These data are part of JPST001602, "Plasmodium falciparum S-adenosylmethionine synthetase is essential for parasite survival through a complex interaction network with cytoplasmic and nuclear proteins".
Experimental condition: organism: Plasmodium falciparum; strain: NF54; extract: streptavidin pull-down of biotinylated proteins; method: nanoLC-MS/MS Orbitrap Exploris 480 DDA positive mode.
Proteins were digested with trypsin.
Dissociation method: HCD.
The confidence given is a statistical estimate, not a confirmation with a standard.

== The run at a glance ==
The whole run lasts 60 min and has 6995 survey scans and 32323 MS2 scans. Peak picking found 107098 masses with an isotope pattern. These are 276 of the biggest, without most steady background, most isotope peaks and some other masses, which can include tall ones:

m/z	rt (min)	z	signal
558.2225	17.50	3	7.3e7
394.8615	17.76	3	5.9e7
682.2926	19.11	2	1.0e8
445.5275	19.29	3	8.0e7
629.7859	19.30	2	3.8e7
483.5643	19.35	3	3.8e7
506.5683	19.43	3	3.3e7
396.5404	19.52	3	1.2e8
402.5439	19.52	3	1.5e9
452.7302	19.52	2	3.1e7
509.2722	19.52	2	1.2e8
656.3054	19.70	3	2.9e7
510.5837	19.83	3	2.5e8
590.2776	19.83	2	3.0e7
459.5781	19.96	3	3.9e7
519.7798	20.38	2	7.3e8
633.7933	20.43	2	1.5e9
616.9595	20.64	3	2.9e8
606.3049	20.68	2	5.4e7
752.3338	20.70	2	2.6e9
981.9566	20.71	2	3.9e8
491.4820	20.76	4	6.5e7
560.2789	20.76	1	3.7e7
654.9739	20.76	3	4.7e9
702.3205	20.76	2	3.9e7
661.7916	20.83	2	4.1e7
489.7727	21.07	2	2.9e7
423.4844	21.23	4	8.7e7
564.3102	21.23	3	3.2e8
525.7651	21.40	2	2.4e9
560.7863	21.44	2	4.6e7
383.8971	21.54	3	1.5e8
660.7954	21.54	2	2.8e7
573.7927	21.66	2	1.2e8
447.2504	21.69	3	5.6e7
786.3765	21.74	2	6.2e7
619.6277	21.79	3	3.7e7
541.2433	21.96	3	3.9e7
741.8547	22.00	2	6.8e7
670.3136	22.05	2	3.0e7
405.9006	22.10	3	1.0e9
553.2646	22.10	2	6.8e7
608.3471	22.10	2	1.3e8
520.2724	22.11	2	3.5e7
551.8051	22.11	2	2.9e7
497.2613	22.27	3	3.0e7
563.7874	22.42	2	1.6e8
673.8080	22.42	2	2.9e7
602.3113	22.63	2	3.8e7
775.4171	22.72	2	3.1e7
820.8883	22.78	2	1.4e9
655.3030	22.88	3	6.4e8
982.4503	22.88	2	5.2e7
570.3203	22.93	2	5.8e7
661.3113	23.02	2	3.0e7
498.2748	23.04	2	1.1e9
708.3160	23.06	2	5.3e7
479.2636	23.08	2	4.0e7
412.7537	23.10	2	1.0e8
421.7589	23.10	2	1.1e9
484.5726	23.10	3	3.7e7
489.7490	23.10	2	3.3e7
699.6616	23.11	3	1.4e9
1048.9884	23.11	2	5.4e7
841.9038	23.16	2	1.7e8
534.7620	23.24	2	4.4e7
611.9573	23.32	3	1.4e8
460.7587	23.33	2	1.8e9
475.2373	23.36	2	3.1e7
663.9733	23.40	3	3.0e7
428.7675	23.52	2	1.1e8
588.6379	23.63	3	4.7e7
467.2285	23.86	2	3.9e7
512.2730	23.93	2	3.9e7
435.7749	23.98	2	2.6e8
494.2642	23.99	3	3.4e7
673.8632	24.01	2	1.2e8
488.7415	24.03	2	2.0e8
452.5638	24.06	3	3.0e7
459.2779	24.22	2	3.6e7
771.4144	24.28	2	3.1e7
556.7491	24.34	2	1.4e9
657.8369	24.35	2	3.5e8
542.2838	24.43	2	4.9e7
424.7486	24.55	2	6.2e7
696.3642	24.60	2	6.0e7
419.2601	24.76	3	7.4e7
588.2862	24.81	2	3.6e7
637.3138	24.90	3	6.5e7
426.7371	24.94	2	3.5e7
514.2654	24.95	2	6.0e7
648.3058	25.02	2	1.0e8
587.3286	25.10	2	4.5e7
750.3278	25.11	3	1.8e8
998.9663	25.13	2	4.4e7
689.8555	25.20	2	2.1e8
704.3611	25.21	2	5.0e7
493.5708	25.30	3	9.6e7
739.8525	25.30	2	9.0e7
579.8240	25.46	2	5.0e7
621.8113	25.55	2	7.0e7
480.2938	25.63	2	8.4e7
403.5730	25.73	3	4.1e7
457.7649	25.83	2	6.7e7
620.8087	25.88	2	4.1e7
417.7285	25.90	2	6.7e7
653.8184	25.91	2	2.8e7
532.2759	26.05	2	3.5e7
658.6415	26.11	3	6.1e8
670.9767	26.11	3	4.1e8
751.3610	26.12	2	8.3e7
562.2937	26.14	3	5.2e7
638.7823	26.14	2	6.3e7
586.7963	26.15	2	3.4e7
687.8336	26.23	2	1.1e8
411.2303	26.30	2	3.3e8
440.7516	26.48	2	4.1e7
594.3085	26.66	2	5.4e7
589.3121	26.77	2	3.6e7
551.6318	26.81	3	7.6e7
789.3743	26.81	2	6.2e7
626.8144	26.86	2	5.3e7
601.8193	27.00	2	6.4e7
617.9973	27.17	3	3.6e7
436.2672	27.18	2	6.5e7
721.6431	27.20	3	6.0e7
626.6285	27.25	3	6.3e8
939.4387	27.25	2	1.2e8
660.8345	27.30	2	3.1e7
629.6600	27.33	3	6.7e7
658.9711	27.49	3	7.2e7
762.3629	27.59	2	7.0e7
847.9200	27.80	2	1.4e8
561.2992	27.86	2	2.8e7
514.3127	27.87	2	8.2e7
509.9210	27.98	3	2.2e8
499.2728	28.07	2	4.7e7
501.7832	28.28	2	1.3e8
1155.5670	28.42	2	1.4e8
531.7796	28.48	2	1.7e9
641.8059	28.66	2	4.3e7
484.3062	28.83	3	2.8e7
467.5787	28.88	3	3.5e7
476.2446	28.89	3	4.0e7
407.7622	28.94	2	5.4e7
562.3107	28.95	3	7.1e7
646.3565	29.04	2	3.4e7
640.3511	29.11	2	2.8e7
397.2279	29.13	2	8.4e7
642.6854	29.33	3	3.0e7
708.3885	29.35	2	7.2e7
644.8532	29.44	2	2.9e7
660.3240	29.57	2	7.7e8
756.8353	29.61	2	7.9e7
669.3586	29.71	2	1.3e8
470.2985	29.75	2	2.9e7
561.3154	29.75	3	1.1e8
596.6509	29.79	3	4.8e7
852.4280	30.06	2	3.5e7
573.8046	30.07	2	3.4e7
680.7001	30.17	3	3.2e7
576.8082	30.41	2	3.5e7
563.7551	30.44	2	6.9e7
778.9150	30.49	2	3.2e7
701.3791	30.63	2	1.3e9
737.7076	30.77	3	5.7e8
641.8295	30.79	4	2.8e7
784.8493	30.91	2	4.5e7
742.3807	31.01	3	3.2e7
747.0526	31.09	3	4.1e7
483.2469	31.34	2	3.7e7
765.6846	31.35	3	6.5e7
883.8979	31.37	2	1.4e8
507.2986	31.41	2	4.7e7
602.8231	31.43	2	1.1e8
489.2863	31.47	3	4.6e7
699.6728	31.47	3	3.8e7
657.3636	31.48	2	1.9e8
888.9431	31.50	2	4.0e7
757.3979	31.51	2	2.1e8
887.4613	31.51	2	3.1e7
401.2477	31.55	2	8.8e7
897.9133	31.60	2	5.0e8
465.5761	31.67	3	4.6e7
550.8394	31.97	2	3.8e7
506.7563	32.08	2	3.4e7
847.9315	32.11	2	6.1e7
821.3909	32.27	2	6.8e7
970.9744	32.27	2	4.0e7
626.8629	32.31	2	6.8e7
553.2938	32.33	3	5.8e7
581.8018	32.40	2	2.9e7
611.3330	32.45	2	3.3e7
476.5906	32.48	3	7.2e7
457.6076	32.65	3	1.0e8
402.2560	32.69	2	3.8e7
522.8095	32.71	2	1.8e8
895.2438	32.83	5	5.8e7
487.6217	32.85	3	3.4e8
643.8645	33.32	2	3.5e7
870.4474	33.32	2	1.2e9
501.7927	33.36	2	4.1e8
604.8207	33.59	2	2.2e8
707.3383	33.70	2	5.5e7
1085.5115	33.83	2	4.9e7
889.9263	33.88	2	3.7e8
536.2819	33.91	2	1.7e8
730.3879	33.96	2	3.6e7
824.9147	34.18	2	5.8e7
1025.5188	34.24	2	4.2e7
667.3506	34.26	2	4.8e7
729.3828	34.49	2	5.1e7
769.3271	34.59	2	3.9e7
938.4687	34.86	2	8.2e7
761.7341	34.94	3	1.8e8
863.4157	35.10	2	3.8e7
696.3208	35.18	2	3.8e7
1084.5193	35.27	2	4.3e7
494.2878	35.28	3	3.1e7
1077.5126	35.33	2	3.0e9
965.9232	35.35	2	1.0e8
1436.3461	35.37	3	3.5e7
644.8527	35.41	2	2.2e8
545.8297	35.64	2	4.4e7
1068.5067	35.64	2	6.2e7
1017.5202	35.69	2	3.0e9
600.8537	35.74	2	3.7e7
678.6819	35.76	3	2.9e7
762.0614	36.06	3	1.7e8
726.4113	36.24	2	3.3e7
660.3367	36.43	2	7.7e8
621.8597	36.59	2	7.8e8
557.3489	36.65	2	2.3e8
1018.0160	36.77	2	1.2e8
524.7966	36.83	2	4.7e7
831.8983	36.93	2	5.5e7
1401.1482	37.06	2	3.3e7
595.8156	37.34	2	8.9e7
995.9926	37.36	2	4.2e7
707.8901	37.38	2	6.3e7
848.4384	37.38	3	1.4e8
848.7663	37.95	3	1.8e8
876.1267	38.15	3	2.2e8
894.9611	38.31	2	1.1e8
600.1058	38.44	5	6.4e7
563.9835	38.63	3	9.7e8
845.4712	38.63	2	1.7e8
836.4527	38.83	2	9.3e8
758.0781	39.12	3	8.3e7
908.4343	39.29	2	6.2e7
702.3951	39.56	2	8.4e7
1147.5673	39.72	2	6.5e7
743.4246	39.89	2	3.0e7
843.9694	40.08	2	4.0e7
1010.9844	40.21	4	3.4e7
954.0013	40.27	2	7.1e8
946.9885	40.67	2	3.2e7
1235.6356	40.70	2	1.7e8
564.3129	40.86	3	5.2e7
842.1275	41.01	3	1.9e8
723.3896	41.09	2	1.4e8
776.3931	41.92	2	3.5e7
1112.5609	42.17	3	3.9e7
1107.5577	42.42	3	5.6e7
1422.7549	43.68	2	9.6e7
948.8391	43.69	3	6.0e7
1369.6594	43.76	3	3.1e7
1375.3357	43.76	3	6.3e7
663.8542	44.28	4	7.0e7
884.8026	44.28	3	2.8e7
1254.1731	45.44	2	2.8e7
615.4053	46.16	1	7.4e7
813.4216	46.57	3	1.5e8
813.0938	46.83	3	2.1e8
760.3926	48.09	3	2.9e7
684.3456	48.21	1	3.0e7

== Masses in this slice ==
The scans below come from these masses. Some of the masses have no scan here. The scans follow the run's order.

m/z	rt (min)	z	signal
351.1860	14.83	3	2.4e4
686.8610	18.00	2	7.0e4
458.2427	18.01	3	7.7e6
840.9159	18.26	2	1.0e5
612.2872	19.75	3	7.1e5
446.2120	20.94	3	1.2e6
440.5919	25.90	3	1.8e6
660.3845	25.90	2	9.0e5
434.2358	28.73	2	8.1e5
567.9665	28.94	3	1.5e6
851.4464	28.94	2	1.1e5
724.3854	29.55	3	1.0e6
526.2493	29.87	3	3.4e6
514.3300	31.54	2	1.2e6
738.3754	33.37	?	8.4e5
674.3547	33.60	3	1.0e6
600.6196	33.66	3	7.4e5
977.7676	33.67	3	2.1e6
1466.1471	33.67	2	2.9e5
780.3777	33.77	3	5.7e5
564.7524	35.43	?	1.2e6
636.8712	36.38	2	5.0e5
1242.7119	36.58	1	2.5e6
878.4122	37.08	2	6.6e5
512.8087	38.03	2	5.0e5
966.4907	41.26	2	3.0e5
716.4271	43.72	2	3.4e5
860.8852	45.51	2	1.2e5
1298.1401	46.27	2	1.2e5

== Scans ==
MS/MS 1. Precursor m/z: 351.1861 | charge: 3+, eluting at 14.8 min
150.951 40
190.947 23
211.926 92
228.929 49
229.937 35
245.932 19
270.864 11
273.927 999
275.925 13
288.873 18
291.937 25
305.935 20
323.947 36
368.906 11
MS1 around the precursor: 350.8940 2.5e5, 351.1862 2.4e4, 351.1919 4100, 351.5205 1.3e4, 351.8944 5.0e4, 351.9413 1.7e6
Fragment matches: none
Possible sequences: none found

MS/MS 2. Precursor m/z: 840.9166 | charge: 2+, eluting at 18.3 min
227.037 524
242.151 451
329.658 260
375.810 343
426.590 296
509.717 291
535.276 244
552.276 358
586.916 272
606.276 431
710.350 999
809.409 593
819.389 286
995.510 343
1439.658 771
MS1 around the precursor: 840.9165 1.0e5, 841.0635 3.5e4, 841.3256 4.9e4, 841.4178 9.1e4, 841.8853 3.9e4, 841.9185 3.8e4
Fragment matches: 552.276 -> y4, 710.350 -> y6, 809.409 -> y7, 995.510 -> y9, 1439.658 -> y13, 242.151 -> b2
Possible sequences:
* IQSDQNSVVGTNYQK: fairly high, 90%

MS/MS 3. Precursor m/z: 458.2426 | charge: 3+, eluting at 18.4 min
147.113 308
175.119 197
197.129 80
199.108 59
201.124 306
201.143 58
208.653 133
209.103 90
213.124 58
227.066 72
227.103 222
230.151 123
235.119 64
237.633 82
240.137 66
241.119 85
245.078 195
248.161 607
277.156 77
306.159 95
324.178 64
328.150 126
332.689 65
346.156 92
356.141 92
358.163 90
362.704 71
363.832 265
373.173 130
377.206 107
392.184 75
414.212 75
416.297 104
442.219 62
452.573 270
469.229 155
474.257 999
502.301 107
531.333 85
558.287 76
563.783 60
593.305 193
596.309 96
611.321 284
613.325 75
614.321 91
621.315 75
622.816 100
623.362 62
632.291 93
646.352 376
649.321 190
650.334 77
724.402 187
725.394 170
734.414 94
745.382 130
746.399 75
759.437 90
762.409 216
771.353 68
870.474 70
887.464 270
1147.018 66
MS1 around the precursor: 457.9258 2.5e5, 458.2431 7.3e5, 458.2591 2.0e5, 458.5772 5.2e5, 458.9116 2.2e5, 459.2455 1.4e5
Fragment matches: 147.113 -> y1, 248.161 -> y2, 377.206 -> y3, 474.257 -> y4, 237.633 -> y4^2, 611.321 -> y5, 306.159 -> y5^2, 724.402 -> y6, 362.704 -> y6^2, 887.464 -> y7, 558.287 -> y9^2, 622.816 -> y10^2, 373.173 -> b3, 649.321 -> b5, 762.409 -> b6, 593.305 -> y5-H2O, 240.137 -> b2-H2O, 241.119 -> b2-NH3, 356.141 -> b3-NH3, 469.229 -> b4-NH3, 235.119 -> b4-NH3^2, 632.291 -> b5-NH3, 745.382 -> b6-NH3, 230.151 -> a2, 734.414 -> a6, 452.573 -> precursor-NH3^3, 199.108 -> internal PE-CO, 227.066 -> internal ED-H2O, 227.103 -> internal PE, 245.078 -> internal ED, 277.156 -> internal IY, 328.150 -> internal PET, 358.163 -> internal EDI, 392.184 -> internal DIY, 414.212 -> internal YIH
Possible sequences:
* KEDIYIHPETK: high, 99%

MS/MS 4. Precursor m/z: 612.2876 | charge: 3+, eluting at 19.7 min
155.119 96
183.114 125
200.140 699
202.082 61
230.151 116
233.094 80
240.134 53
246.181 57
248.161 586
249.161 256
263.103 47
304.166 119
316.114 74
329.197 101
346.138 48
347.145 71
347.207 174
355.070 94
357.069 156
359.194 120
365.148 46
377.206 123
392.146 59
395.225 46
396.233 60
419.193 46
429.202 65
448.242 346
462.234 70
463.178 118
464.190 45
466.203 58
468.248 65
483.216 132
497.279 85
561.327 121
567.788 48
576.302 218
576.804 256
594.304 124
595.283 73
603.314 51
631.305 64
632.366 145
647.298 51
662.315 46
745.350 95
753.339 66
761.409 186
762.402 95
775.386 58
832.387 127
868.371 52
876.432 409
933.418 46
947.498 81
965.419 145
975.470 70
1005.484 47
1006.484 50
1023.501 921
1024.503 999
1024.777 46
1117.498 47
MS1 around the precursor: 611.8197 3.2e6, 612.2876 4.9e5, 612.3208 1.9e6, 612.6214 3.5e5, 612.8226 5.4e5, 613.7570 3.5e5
Fragment matches: 468.248 -> y4, 631.305 -> y5, 745.350 -> y6, 832.387 -> y7, 933.418 -> y8, 1117.498 -> y10-NH3, 240.134 -> b2-H2O, 483.216 -> b4-H2O, 230.151 -> a2, 359.194 -> a3
Possible sequences:
* EKENSLSNTSNYSSFK: fairly high, 90%
Probably mixed in: AKFDEAIAETK, charge 2, m/z 611.82; its peaks: 200.140 -> b2, 248.161 -> y2, 347.207 -> b3, 448.242 -> y4, 462.234 -> b4, 561.327 -> y5, 662.315 -> b6, 876.432 -> y8, 975.470 -> b9, 1023.501 -> y9

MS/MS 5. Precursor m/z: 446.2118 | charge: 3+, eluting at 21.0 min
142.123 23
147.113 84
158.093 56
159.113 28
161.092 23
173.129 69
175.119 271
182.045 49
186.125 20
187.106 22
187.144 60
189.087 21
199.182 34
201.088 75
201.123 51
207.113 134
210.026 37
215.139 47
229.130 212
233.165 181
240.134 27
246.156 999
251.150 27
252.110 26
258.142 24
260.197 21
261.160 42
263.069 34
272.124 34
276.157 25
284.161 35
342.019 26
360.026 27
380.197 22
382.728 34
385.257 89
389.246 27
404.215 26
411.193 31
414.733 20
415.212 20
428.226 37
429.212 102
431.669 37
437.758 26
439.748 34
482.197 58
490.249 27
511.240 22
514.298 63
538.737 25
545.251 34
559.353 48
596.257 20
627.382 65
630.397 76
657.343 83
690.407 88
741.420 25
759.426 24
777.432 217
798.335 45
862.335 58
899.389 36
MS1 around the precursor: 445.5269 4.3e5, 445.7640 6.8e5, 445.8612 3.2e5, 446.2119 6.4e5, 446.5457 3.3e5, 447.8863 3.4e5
Fragment matches: 147.113 -> y1, 545.251 -> y4, 862.335 -> y7, 431.669 -> y7^2, 482.197 -> y8^2, 261.160 -> b2, 538.737 -> b9^2, 798.335 -> y7-CH4SO, 899.389 -> y8-CH4SO, 233.165 -> a2
Possible sequences:
* FILTSDDHM[Oxidation]NK: fairly high, 90%

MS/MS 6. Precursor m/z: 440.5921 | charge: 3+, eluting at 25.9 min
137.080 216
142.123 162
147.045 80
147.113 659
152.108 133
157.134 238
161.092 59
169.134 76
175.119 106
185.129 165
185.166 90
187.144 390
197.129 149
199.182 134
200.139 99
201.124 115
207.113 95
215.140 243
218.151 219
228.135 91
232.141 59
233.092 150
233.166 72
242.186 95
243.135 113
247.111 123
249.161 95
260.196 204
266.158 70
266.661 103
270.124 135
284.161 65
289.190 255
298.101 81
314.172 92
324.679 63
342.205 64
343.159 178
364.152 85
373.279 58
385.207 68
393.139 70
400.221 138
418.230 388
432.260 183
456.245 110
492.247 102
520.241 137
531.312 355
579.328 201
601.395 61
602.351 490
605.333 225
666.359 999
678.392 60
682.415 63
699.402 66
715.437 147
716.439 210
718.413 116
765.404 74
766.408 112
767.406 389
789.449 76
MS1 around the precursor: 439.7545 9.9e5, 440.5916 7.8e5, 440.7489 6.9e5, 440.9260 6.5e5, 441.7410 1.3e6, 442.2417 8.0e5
Fragment matches: 147.113 -> y1, 218.151 -> y2, 289.190 -> y3, 418.230 -> y4, 531.312 -> y5, 266.158 -> y5^2, 602.351 -> y6, 715.437 -> y7, 242.186 -> b2, 605.333 -> b5, 718.413 -> b6, 789.449 -> b7, 200.139 -> y2-H2O, 201.124 -> y2-NH3, 400.221 -> y4-H2O, 314.172 -> internal AIE, 364.152 -> internal EYA, 385.207 -> internal AIEA, 492.247 -> internal KEYA
Possible sequences:
* LKEYALAIEAAK: high, 99%

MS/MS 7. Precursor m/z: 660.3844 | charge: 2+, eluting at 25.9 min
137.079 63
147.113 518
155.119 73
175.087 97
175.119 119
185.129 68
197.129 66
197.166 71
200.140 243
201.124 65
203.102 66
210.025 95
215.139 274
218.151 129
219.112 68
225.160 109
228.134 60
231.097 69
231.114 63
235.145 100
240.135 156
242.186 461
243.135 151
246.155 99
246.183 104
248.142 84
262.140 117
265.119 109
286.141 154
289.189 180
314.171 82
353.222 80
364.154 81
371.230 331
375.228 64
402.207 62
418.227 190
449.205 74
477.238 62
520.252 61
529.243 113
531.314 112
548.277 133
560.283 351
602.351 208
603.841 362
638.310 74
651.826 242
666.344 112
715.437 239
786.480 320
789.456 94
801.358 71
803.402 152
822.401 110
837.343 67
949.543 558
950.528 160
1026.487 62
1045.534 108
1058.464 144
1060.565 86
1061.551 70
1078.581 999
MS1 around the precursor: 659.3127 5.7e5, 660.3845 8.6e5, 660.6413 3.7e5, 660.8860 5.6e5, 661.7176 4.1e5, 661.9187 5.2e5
Same neutral mass as scan 6, in a different charge state and at about the same time. The peaks in common include scan 6's b7, y1, y2, y3, y4, y5, y6 and y7.
Fragment matches: 147.113 -> y1, 218.151 -> y2, 289.189 -> y3, 418.227 -> y4, 531.314 -> y5, 602.351 -> y6, 715.437 -> y7, 786.480 -> y8, 949.543 -> y9, 1078.581 -> y10, 603.841 -> y11^2, 242.186 -> b2, 371.230 -> b3, 789.456 -> b7, 200.140 -> y2-H2O, 201.124 -> y2-NH3, 1060.565 -> y10-H2O, 1061.551 -> y10-NH3, 225.160 -> b2-NH3, 353.222 -> b3-H2O, 185.129 -> internal AL, 215.139 -> internal IE-CO, 243.135 -> internal IE, 314.171 -> internal AIE, 364.154 -> internal EYA, 477.238 -> internal EYAL
Possible sequences:
* LKEYALAIEAAK: high, 99%

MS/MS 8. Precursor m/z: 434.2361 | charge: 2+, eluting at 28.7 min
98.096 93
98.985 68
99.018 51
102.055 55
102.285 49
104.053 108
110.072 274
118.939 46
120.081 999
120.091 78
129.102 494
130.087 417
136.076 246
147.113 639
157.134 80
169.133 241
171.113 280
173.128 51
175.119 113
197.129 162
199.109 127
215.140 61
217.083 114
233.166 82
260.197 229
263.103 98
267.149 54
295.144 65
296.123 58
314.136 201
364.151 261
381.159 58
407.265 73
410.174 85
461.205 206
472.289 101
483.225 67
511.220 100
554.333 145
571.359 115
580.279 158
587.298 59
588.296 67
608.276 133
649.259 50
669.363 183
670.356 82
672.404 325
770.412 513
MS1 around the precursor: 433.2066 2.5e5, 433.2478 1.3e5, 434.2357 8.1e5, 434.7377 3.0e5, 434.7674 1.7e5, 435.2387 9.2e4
Fragment matches: 147.113 -> y1, 260.197 -> y2, 407.265 -> y3, 554.333 -> y4, 669.363 -> y5, 770.412 -> y6, 199.109 -> b2, 314.136 -> b3, 461.205 -> b4, 608.276 -> b5, 129.102 -> y1-H2O, 130.087 -> y1-NH3, 296.123 -> b3-H2O, 171.113 -> a2, 580.279 -> a5, 217.083 -> internal TD, 263.103 -> internal DF, 267.149 -> internal FF-CO, 295.144 -> internal FF, 364.151 -> internal TDF, 410.174 -> internal DFF, 511.220 -> internal TDFF, 120.081 -> imm(F)
Possible sequences:
* PTDFFIK: high, 99%

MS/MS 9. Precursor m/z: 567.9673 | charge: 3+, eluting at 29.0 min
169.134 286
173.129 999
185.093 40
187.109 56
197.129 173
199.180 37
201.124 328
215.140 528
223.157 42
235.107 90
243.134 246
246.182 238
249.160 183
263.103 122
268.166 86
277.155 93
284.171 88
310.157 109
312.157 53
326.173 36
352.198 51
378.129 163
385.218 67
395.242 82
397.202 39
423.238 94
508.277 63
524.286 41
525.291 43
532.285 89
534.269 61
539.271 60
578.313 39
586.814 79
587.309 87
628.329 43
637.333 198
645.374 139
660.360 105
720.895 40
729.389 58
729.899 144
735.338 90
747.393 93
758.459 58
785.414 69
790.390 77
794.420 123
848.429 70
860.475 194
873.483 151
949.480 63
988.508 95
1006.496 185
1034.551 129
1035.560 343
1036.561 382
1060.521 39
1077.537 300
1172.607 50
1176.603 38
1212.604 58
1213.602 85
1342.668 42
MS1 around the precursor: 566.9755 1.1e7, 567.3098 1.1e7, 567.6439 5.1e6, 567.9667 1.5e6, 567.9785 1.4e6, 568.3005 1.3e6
Fragment matches: 534.269 -> y4, 735.338 -> y6, 848.429 -> y7, 949.480 -> y8, 1006.496 -> y9, 1077.537 -> y10, 539.271 -> y10^2, 1176.603 -> y11, 637.333 -> y12^2, 201.124 -> b2, 628.329 -> y12-H2O^2, 508.277 -> b5-H2O, 1036.561 -> b11-H2O, 173.129 -> a2, 268.166 -> internal PVA, 312.157 -> internal DPV, 326.173 -> internal IDP
Possible sequences:
* SIIDPVAGTLSNHYSK: high, 99%

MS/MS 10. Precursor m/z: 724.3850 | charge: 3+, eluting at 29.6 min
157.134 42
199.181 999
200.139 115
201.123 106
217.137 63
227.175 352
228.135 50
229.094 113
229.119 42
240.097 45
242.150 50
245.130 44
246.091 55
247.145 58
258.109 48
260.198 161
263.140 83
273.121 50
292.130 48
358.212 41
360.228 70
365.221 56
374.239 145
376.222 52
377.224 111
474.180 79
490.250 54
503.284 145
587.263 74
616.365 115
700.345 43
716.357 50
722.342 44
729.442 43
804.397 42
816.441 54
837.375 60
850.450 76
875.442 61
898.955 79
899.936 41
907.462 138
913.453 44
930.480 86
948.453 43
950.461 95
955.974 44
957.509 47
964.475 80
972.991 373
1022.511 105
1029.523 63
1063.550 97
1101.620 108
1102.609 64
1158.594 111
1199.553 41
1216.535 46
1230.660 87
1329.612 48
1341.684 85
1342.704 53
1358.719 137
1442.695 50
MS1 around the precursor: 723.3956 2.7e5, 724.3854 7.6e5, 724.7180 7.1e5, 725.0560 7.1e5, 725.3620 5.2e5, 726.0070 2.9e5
Fragment matches: 260.198 -> y2, 374.239 -> y3, 503.284 -> y4, 616.365 -> y5, 729.442 -> y6, 1101.620 -> y9, 1230.660 -> y10, 1358.719 -> y11, 850.450 -> y14^2, 907.462 -> y15^2, 972.991 -> y16^2, 1029.523 -> y17^2, 227.175 -> b2, 358.212 -> b3, 700.345 -> b6, 1442.695 -> b12, 1341.684 -> y11-NH3, 898.955 -> y15-NH3^2, 964.475 -> y16-NH3^2, 199.181 -> a2, 200.139 -> internal NI-CO, 217.137 -> internal IM-CO, 228.135 -> internal NI, 229.094 -> internal NN, 240.097 -> internal QE-H2O, 242.150 -> internal IQ, 245.130 -> internal IM, 246.091 -> internal MN, 258.109 -> internal QE, 474.180 -> internal MNNN
Possible sequences:
* IIMNNNIQEKDEIIENLK: high, 99%

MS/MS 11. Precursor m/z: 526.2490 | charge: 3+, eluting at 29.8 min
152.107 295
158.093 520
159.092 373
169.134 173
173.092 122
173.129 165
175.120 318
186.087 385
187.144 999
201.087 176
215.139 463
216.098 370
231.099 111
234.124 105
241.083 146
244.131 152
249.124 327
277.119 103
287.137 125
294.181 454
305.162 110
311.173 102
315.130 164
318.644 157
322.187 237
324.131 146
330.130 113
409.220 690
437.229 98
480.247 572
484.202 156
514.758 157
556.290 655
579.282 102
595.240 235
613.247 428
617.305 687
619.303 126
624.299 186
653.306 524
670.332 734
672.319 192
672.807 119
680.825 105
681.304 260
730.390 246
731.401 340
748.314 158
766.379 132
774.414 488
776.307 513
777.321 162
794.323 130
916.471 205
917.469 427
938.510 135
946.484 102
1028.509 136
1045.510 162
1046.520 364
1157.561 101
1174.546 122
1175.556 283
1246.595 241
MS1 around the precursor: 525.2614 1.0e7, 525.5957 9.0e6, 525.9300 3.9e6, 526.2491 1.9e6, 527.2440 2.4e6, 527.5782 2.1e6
Fragment matches: 175.120 -> y1, 322.187 -> y2, 409.220 -> y3, 556.290 -> y4, 670.332 -> y5, 946.484 -> y7, 794.323 -> b6, 158.093 -> y1-NH3, 305.162 -> y2-NH3, 653.306 -> y5-NH3, 241.083 -> b2-H2O, 484.202 -> b4-H2O, 613.247 -> b5-H2O, 776.307 -> b6-H2O, 231.099 -> a2
Possible sequences:
* EEDKEYLNFSFR: high, 99%
Probably mixed in: LTNAEEWIHGEFK, charge 3, m/z 525.26; its peaks: 215.139 -> b2, 294.181 -> y2, 480.247 -> y4, 617.305 -> y5, 730.390 -> y6, 916.471 -> y7, 1045.510 -> y8

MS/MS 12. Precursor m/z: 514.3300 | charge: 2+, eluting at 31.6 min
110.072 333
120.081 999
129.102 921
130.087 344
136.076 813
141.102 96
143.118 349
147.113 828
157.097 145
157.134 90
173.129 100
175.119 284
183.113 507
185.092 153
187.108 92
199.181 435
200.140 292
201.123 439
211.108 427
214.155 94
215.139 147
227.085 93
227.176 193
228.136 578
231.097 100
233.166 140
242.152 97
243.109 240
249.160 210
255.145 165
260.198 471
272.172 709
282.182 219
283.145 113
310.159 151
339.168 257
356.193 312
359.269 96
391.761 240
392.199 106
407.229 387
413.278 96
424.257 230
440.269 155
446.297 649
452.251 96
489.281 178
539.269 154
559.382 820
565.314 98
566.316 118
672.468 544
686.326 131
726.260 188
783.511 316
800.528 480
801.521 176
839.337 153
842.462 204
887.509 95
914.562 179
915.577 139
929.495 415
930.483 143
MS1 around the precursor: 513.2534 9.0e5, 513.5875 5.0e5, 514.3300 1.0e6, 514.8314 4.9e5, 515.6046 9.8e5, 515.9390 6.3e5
Fragment matches: 147.113 -> y1, 260.198 -> y2, 359.269 -> y3, 446.297 -> y4, 559.382 -> y5, 672.468 -> y6, 800.528 -> y7, 914.562 -> y8, 228.136 -> b2, 356.193 -> b3, 129.102 -> y1-H2O, 130.087 -> y1-NH3, 215.139 -> y4-NH3^2, 783.511 -> y7-NH3, 391.761 -> y7-H2O^2, 211.108 -> b2-NH3, 339.168 -> b3-NH3, 452.251 -> b4-NH3, 200.140 -> a2, 413.278 -> internal IISV
Possible sequences:
* LNQIISVLK: high, 99%

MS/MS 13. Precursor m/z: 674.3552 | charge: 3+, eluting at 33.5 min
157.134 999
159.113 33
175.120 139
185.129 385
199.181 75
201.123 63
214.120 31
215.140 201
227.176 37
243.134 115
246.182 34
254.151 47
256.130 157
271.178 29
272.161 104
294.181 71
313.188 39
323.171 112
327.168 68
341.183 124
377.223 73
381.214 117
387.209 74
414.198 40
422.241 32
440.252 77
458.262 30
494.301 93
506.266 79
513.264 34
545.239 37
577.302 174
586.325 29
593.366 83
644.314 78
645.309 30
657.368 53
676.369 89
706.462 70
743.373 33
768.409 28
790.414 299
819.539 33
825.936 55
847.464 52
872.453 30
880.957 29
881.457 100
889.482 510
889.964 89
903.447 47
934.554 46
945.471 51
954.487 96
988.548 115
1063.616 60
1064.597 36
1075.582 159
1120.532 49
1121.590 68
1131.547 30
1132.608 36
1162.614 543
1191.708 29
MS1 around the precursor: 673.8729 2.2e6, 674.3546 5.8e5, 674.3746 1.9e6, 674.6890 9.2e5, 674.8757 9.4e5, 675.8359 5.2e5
Fragment matches: 294.181 -> y2, 381.214 -> y3, 494.301 -> y4, 593.366 -> y5, 706.462 -> y6, 819.539 -> y7, 934.554 -> y8, 1063.616 -> y9, 1191.708 -> y10, 768.409 -> y13^2, 825.936 -> y14^2, 889.964 -> y15^2, 954.487 -> y16^2, 243.134 -> b2, 880.957 -> y15-H2O^2, 881.457 -> y15-NH3^2, 945.471 -> y16-H2O^2, 215.140 -> a2
Possible sequences:
* IEQDNETKEDLIVLSFK: high, 99%
Probably mixed in: AISSVVNVAEMVK, charge 2, m/z 673.87; its peaks: 185.129 -> b2, 246.182 -> y2, 272.161 -> b3, 377.223 -> y3, 458.262 -> b5, 506.266 -> y4, 577.302 -> y5, 676.369 -> y6, 790.414 -> y7, 889.482 -> y8, 988.548 -> y9, 1075.582 -> y10, 1162.614 -> y11

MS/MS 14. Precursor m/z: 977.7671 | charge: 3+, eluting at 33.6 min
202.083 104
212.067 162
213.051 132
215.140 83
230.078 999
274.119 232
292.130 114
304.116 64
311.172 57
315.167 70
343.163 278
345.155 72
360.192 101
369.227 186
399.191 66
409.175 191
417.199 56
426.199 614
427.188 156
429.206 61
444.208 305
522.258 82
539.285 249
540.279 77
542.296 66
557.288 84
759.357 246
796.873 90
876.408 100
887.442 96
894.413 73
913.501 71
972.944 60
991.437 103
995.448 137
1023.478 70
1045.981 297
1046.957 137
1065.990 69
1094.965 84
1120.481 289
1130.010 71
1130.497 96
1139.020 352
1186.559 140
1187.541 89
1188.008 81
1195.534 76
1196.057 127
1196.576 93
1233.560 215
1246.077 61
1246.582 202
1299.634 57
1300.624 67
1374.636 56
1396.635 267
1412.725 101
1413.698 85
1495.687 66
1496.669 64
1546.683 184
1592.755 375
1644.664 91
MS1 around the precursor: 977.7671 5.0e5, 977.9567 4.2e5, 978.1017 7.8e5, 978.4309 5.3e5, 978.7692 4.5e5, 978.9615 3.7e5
Fragment matches: 1644.664 -> y14, 1094.965 -> y19^2, 1188.008 -> y20^2, 230.078 -> b2, 343.163 -> b3, 444.208 -> b4, 557.288 -> b5, 429.206 -> y4-H2O, 759.357 -> y7-H3PO4, 887.442 -> y8-H3PO4, 1246.582 -> y11-H3PO4, 1374.636 -> y12-H3PO4, 1546.683 -> y14-H3PO4, 894.413 -> y16-H3PO4^2, 995.448 -> y18-H3PO4^2, 1045.981 -> y19-H3PO4^2, 1139.020 -> y20-H3PO4^2, 1246.077 -> y22-H3PO4^2, 212.067 -> b2-H2O, 213.051 -> b2-NH3, 426.199 -> b4-H2O, 427.188 -> b4-NH3, 539.285 -> b5-H2O, 202.083 -> a2, 315.167 -> a3, 215.140 -> internal LT, 304.116 -> internal TSD, 417.199 -> internal TSDL
Possible sequences:
* DNLTLWTSDLQGDQTEEKS[Phospho]KDEGLE: fairly high, 95%

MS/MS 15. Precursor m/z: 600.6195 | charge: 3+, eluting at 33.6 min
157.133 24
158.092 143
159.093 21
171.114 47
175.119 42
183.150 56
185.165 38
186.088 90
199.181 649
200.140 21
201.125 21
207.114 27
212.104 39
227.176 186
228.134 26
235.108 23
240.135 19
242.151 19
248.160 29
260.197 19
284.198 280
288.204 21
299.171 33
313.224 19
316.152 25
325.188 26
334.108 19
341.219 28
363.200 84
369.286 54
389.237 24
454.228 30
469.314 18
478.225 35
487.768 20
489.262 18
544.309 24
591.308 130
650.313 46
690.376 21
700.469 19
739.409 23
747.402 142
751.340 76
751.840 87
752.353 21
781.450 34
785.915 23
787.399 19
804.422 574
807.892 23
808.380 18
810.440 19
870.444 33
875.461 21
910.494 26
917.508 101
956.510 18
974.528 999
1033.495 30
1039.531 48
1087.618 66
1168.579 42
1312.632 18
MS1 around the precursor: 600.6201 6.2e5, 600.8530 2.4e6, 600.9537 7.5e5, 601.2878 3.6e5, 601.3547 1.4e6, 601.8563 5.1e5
Fragment matches: 248.160 -> y2, 781.450 -> y6, 910.494 -> y7, 1039.531 -> y8, 1168.579 -> y9, 650.313 -> y10^2, 751.340 -> y12^2, 807.892 -> y13^2, 186.088 -> b2, 299.171 -> b3, 158.092 -> a2, 751.840 -> y12^2 isotope
Possible sequences:
* NAISDMEEEYKELTK: fairly high, 90%
Probably mixed in: IIGLGGVLDTSR, charge 2, m/z 600.85; its peaks: 175.119 -> y1, 227.176 -> b2, 284.198 -> b3, 363.200 -> y3, 478.225 -> y4, 591.308 -> y5, 690.376 -> y6, 747.402 -> y7, 804.422 -> y8, 917.508 -> y9, 974.528 -> y10, 1087.618 -> y11

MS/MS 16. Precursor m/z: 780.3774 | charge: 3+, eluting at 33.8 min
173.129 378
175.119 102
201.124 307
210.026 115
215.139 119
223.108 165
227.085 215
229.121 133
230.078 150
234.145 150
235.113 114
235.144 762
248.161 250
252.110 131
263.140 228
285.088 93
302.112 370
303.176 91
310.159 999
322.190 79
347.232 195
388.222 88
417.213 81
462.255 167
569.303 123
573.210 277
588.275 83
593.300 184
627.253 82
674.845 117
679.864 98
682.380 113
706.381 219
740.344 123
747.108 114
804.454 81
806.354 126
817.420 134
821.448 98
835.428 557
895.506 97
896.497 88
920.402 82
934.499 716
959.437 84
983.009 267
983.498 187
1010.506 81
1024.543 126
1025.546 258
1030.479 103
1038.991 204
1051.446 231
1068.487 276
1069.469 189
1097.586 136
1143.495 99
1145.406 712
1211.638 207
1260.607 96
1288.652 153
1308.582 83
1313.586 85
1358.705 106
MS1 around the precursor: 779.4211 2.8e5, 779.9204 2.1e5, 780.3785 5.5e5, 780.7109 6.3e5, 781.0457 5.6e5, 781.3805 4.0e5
Fragment matches: 248.161 -> y2, 347.232 -> y3, 462.255 -> y4, 593.300 -> y5, 706.381 -> y6, 835.428 -> y7, 934.499 -> y8, 1288.652 -> y9, 1038.991 -> y16^2, 263.140 -> b2, 806.354 -> b7, 920.402 -> b8, 1051.446 -> b9, 817.420 -> y7-H2O, 1030.479 -> y16-NH3^2, 235.144 -> a2
Possible sequences:
* YVGNKDENMK[Biotin]VELMDVTK: fairly high, 90%

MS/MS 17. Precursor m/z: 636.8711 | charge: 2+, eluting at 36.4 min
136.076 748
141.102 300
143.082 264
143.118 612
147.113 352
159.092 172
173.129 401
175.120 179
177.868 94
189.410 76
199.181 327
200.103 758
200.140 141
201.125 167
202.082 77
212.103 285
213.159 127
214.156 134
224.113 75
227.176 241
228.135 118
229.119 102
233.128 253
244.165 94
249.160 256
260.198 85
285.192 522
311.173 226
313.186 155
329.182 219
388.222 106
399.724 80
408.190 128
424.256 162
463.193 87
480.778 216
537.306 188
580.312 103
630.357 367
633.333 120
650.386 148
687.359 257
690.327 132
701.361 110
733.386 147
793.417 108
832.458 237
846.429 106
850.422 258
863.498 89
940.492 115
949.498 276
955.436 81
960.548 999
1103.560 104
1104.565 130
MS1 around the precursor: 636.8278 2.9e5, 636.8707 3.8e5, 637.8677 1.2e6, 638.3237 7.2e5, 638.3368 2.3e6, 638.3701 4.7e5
Fragment matches: 147.113 -> y1, 260.198 -> y2, 537.306 -> y4, 650.386 -> y5, 863.498 -> y7, 960.548 -> y8, 480.778 -> y8^2, 143.082 -> b2, 200.103 -> b3, 313.186 -> b4, 832.458 -> b9-H2O, 285.192 -> a4, 311.173 -> internal PNV, 424.256 -> internal IPNV, 701.361 -> internal PNVINY, 136.076 -> imm(Y)
Possible sequences:
* AAGIPNVINYLK: high, 99%

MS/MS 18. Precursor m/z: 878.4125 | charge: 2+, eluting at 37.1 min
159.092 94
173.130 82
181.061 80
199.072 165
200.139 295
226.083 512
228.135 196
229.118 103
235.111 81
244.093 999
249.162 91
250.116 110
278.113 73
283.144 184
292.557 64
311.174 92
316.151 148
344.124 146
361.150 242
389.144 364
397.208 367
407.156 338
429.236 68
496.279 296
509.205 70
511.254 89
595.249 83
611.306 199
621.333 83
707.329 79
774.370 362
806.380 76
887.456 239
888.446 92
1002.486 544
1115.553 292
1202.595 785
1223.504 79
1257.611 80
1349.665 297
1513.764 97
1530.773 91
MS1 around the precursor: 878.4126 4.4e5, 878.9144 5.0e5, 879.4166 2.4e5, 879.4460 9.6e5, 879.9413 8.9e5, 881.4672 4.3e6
Fragment matches: 397.208 -> y3, 496.279 -> y4, 611.306 -> y5, 774.370 -> y6, 887.456 -> y7, 1002.486 -> y8, 1115.553 -> y9, 1202.595 -> y10, 1349.665 -> y11, 244.093 -> b2, 407.156 -> b3, 226.083 -> b2-H2O, 389.144 -> b3-H2O, 229.118 -> internal ID, 278.113 -> internal NY, 316.151 -> internal SID, 429.236 -> internal SIDI, 511.254 -> internal YFSI
Possible sequences:
* ENYFSIDIYDVSYK: high, 99%

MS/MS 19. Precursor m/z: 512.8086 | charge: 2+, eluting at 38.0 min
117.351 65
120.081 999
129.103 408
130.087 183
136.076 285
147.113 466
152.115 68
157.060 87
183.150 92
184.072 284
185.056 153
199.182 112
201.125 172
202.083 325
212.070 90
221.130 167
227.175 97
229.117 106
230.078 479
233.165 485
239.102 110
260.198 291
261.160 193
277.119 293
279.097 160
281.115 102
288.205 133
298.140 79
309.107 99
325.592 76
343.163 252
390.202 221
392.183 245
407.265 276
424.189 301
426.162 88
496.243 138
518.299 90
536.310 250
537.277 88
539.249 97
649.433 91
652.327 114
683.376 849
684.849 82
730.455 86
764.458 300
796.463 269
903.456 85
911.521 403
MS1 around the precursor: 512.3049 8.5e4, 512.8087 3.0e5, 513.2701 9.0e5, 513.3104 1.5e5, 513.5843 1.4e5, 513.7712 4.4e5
Fragment matches: 147.113 -> y1, 260.198 -> y2, 649.433 -> y5, 764.458 -> y6, 911.521 -> y7, 261.160 -> b2, 539.249 -> b4, 652.327 -> b5, 129.103 -> y1-H2O, 130.087 -> y1-NH3, 233.165 -> a2, 392.183 -> internal DYL, 120.081 -> imm(F), 136.076 -> imm(Y)
Possible sequences:
* IFDYLLLK: high, 99%

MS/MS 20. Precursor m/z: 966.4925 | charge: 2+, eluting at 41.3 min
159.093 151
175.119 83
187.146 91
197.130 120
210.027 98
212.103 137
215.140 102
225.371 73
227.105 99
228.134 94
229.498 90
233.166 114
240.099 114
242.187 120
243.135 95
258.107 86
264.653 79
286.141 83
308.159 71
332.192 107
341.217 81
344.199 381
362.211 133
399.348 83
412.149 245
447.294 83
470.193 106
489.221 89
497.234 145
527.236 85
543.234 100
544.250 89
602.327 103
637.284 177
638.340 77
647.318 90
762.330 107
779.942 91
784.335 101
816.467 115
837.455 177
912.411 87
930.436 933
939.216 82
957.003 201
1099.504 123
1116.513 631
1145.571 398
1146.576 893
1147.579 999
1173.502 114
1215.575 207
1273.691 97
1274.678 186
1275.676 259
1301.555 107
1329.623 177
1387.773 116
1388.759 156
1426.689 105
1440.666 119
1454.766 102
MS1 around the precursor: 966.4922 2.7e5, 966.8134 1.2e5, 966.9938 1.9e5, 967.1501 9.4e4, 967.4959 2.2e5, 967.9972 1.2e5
Fragment matches: 332.192 -> y3, 647.318 -> y5, 762.330 -> y6, 930.436 -> y8, 1116.513 -> y9, 1215.575 -> y10, 1329.623 -> y11, 215.140 -> b2, 362.211 -> b3, 816.467 -> b7, 912.411 -> y8-H2O, 1099.504 -> y9-NH3, 1440.666 -> y12-NH3, 197.130 -> b2-H2O, 344.199 -> b3-H2O, 187.146 -> a2, 159.093 -> imm(W)
Possible sequences:
* LTFLQNVWPADEWNAK: high, 99%

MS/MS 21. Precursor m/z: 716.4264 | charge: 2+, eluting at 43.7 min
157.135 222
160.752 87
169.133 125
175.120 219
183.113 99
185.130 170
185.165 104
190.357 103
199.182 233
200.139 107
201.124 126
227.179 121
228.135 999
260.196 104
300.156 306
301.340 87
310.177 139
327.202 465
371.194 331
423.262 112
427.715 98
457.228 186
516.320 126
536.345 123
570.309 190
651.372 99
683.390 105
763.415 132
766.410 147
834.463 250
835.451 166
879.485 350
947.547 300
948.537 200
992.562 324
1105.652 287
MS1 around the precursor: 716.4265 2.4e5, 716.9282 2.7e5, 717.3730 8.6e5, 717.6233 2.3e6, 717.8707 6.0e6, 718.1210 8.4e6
Fragment matches: 310.177 -> y2, 423.262 -> y3, 536.345 -> y4, 651.372 -> y5, 879.485 -> y7, 992.562 -> y8, 1105.652 -> y9, 228.135 -> b2, 327.202 -> b3, 200.139 -> a2, 457.228 -> internal LLDD
Possible sequences:
* INVLLLDDIIYK: high, 99%

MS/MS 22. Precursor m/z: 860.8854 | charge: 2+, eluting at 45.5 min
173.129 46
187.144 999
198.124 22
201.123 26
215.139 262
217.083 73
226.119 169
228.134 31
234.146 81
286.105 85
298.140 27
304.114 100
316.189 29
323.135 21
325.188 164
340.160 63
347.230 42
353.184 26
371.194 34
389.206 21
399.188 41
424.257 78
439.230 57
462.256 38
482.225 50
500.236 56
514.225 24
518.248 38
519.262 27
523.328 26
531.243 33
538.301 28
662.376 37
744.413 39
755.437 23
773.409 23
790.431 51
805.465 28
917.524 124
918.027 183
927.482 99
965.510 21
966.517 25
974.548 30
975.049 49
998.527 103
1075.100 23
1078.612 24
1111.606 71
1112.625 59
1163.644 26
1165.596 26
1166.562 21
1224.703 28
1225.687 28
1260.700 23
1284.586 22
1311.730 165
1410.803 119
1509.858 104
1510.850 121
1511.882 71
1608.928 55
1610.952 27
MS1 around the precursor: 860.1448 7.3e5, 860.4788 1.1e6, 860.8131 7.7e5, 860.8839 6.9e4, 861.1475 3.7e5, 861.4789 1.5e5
Fragment matches: none
Possible sequences: no reliable match

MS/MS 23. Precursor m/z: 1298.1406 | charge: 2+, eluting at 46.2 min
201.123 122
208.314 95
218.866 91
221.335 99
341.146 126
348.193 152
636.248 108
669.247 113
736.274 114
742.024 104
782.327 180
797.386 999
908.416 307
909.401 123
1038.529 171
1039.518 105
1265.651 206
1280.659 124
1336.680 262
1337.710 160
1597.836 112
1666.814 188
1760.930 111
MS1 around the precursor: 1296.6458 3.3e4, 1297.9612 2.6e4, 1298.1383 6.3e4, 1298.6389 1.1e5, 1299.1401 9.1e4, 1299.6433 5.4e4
Fragment matches: 797.386 -> y6, 1038.529 -> y8, 1265.651 -> y10, 1336.680 -> y11, 201.123 -> b2, 348.193 -> b3, 908.416 -> y7-NH3, 341.146 -> internal PNE
Possible sequences:
* SIFMNNEYFIANIIQPNEYFK: fairly high, 90%

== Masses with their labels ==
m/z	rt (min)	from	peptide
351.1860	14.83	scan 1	unknown
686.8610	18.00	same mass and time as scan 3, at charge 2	KEDIYIHPETK
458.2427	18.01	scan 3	KEDIYIHPETK
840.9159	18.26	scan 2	IQSDQNSVVGTNYQK
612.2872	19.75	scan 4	EKENSLSNTSNYSSFK
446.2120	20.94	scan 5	FILTSDDHM[Oxidation]NK
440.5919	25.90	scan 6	LKEYALAIEAAK
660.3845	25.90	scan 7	LKEYALAIEAAK
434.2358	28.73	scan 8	PTDFFIK
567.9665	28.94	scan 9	SIIDPVAGTLSNHYSK
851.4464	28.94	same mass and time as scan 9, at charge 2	SIIDPVAGTLSNHYSK
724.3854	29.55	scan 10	IIMNNNIQEKDEIIENLK
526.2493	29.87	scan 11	EEDKEYLNFSFR
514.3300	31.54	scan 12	LNQIISVLK
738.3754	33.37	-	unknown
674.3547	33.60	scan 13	IEQDNETKEDLIVLSFK
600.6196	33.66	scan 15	NAISDMEEEYKELTK
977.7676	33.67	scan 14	DNLTLWTSDLQGDQTEEKS[Phospho]KDEGLE
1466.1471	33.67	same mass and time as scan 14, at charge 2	DNLTLWTSDLQGDQTEEKS[Phospho]KDEGLE
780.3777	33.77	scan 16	YVGNKDENMK[Biotin]VELMDVTK
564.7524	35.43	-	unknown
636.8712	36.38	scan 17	AAGIPNVINYLK
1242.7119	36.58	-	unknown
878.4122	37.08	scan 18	ENYFSIDIYDVSYK
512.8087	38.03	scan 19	IFDYLLLK
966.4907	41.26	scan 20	LTFLQNVWPADEWNAK
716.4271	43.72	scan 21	INVLLLDDIIYK
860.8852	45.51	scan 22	unknown
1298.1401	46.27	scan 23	SIFMNNEYFIANIIQPNEYFK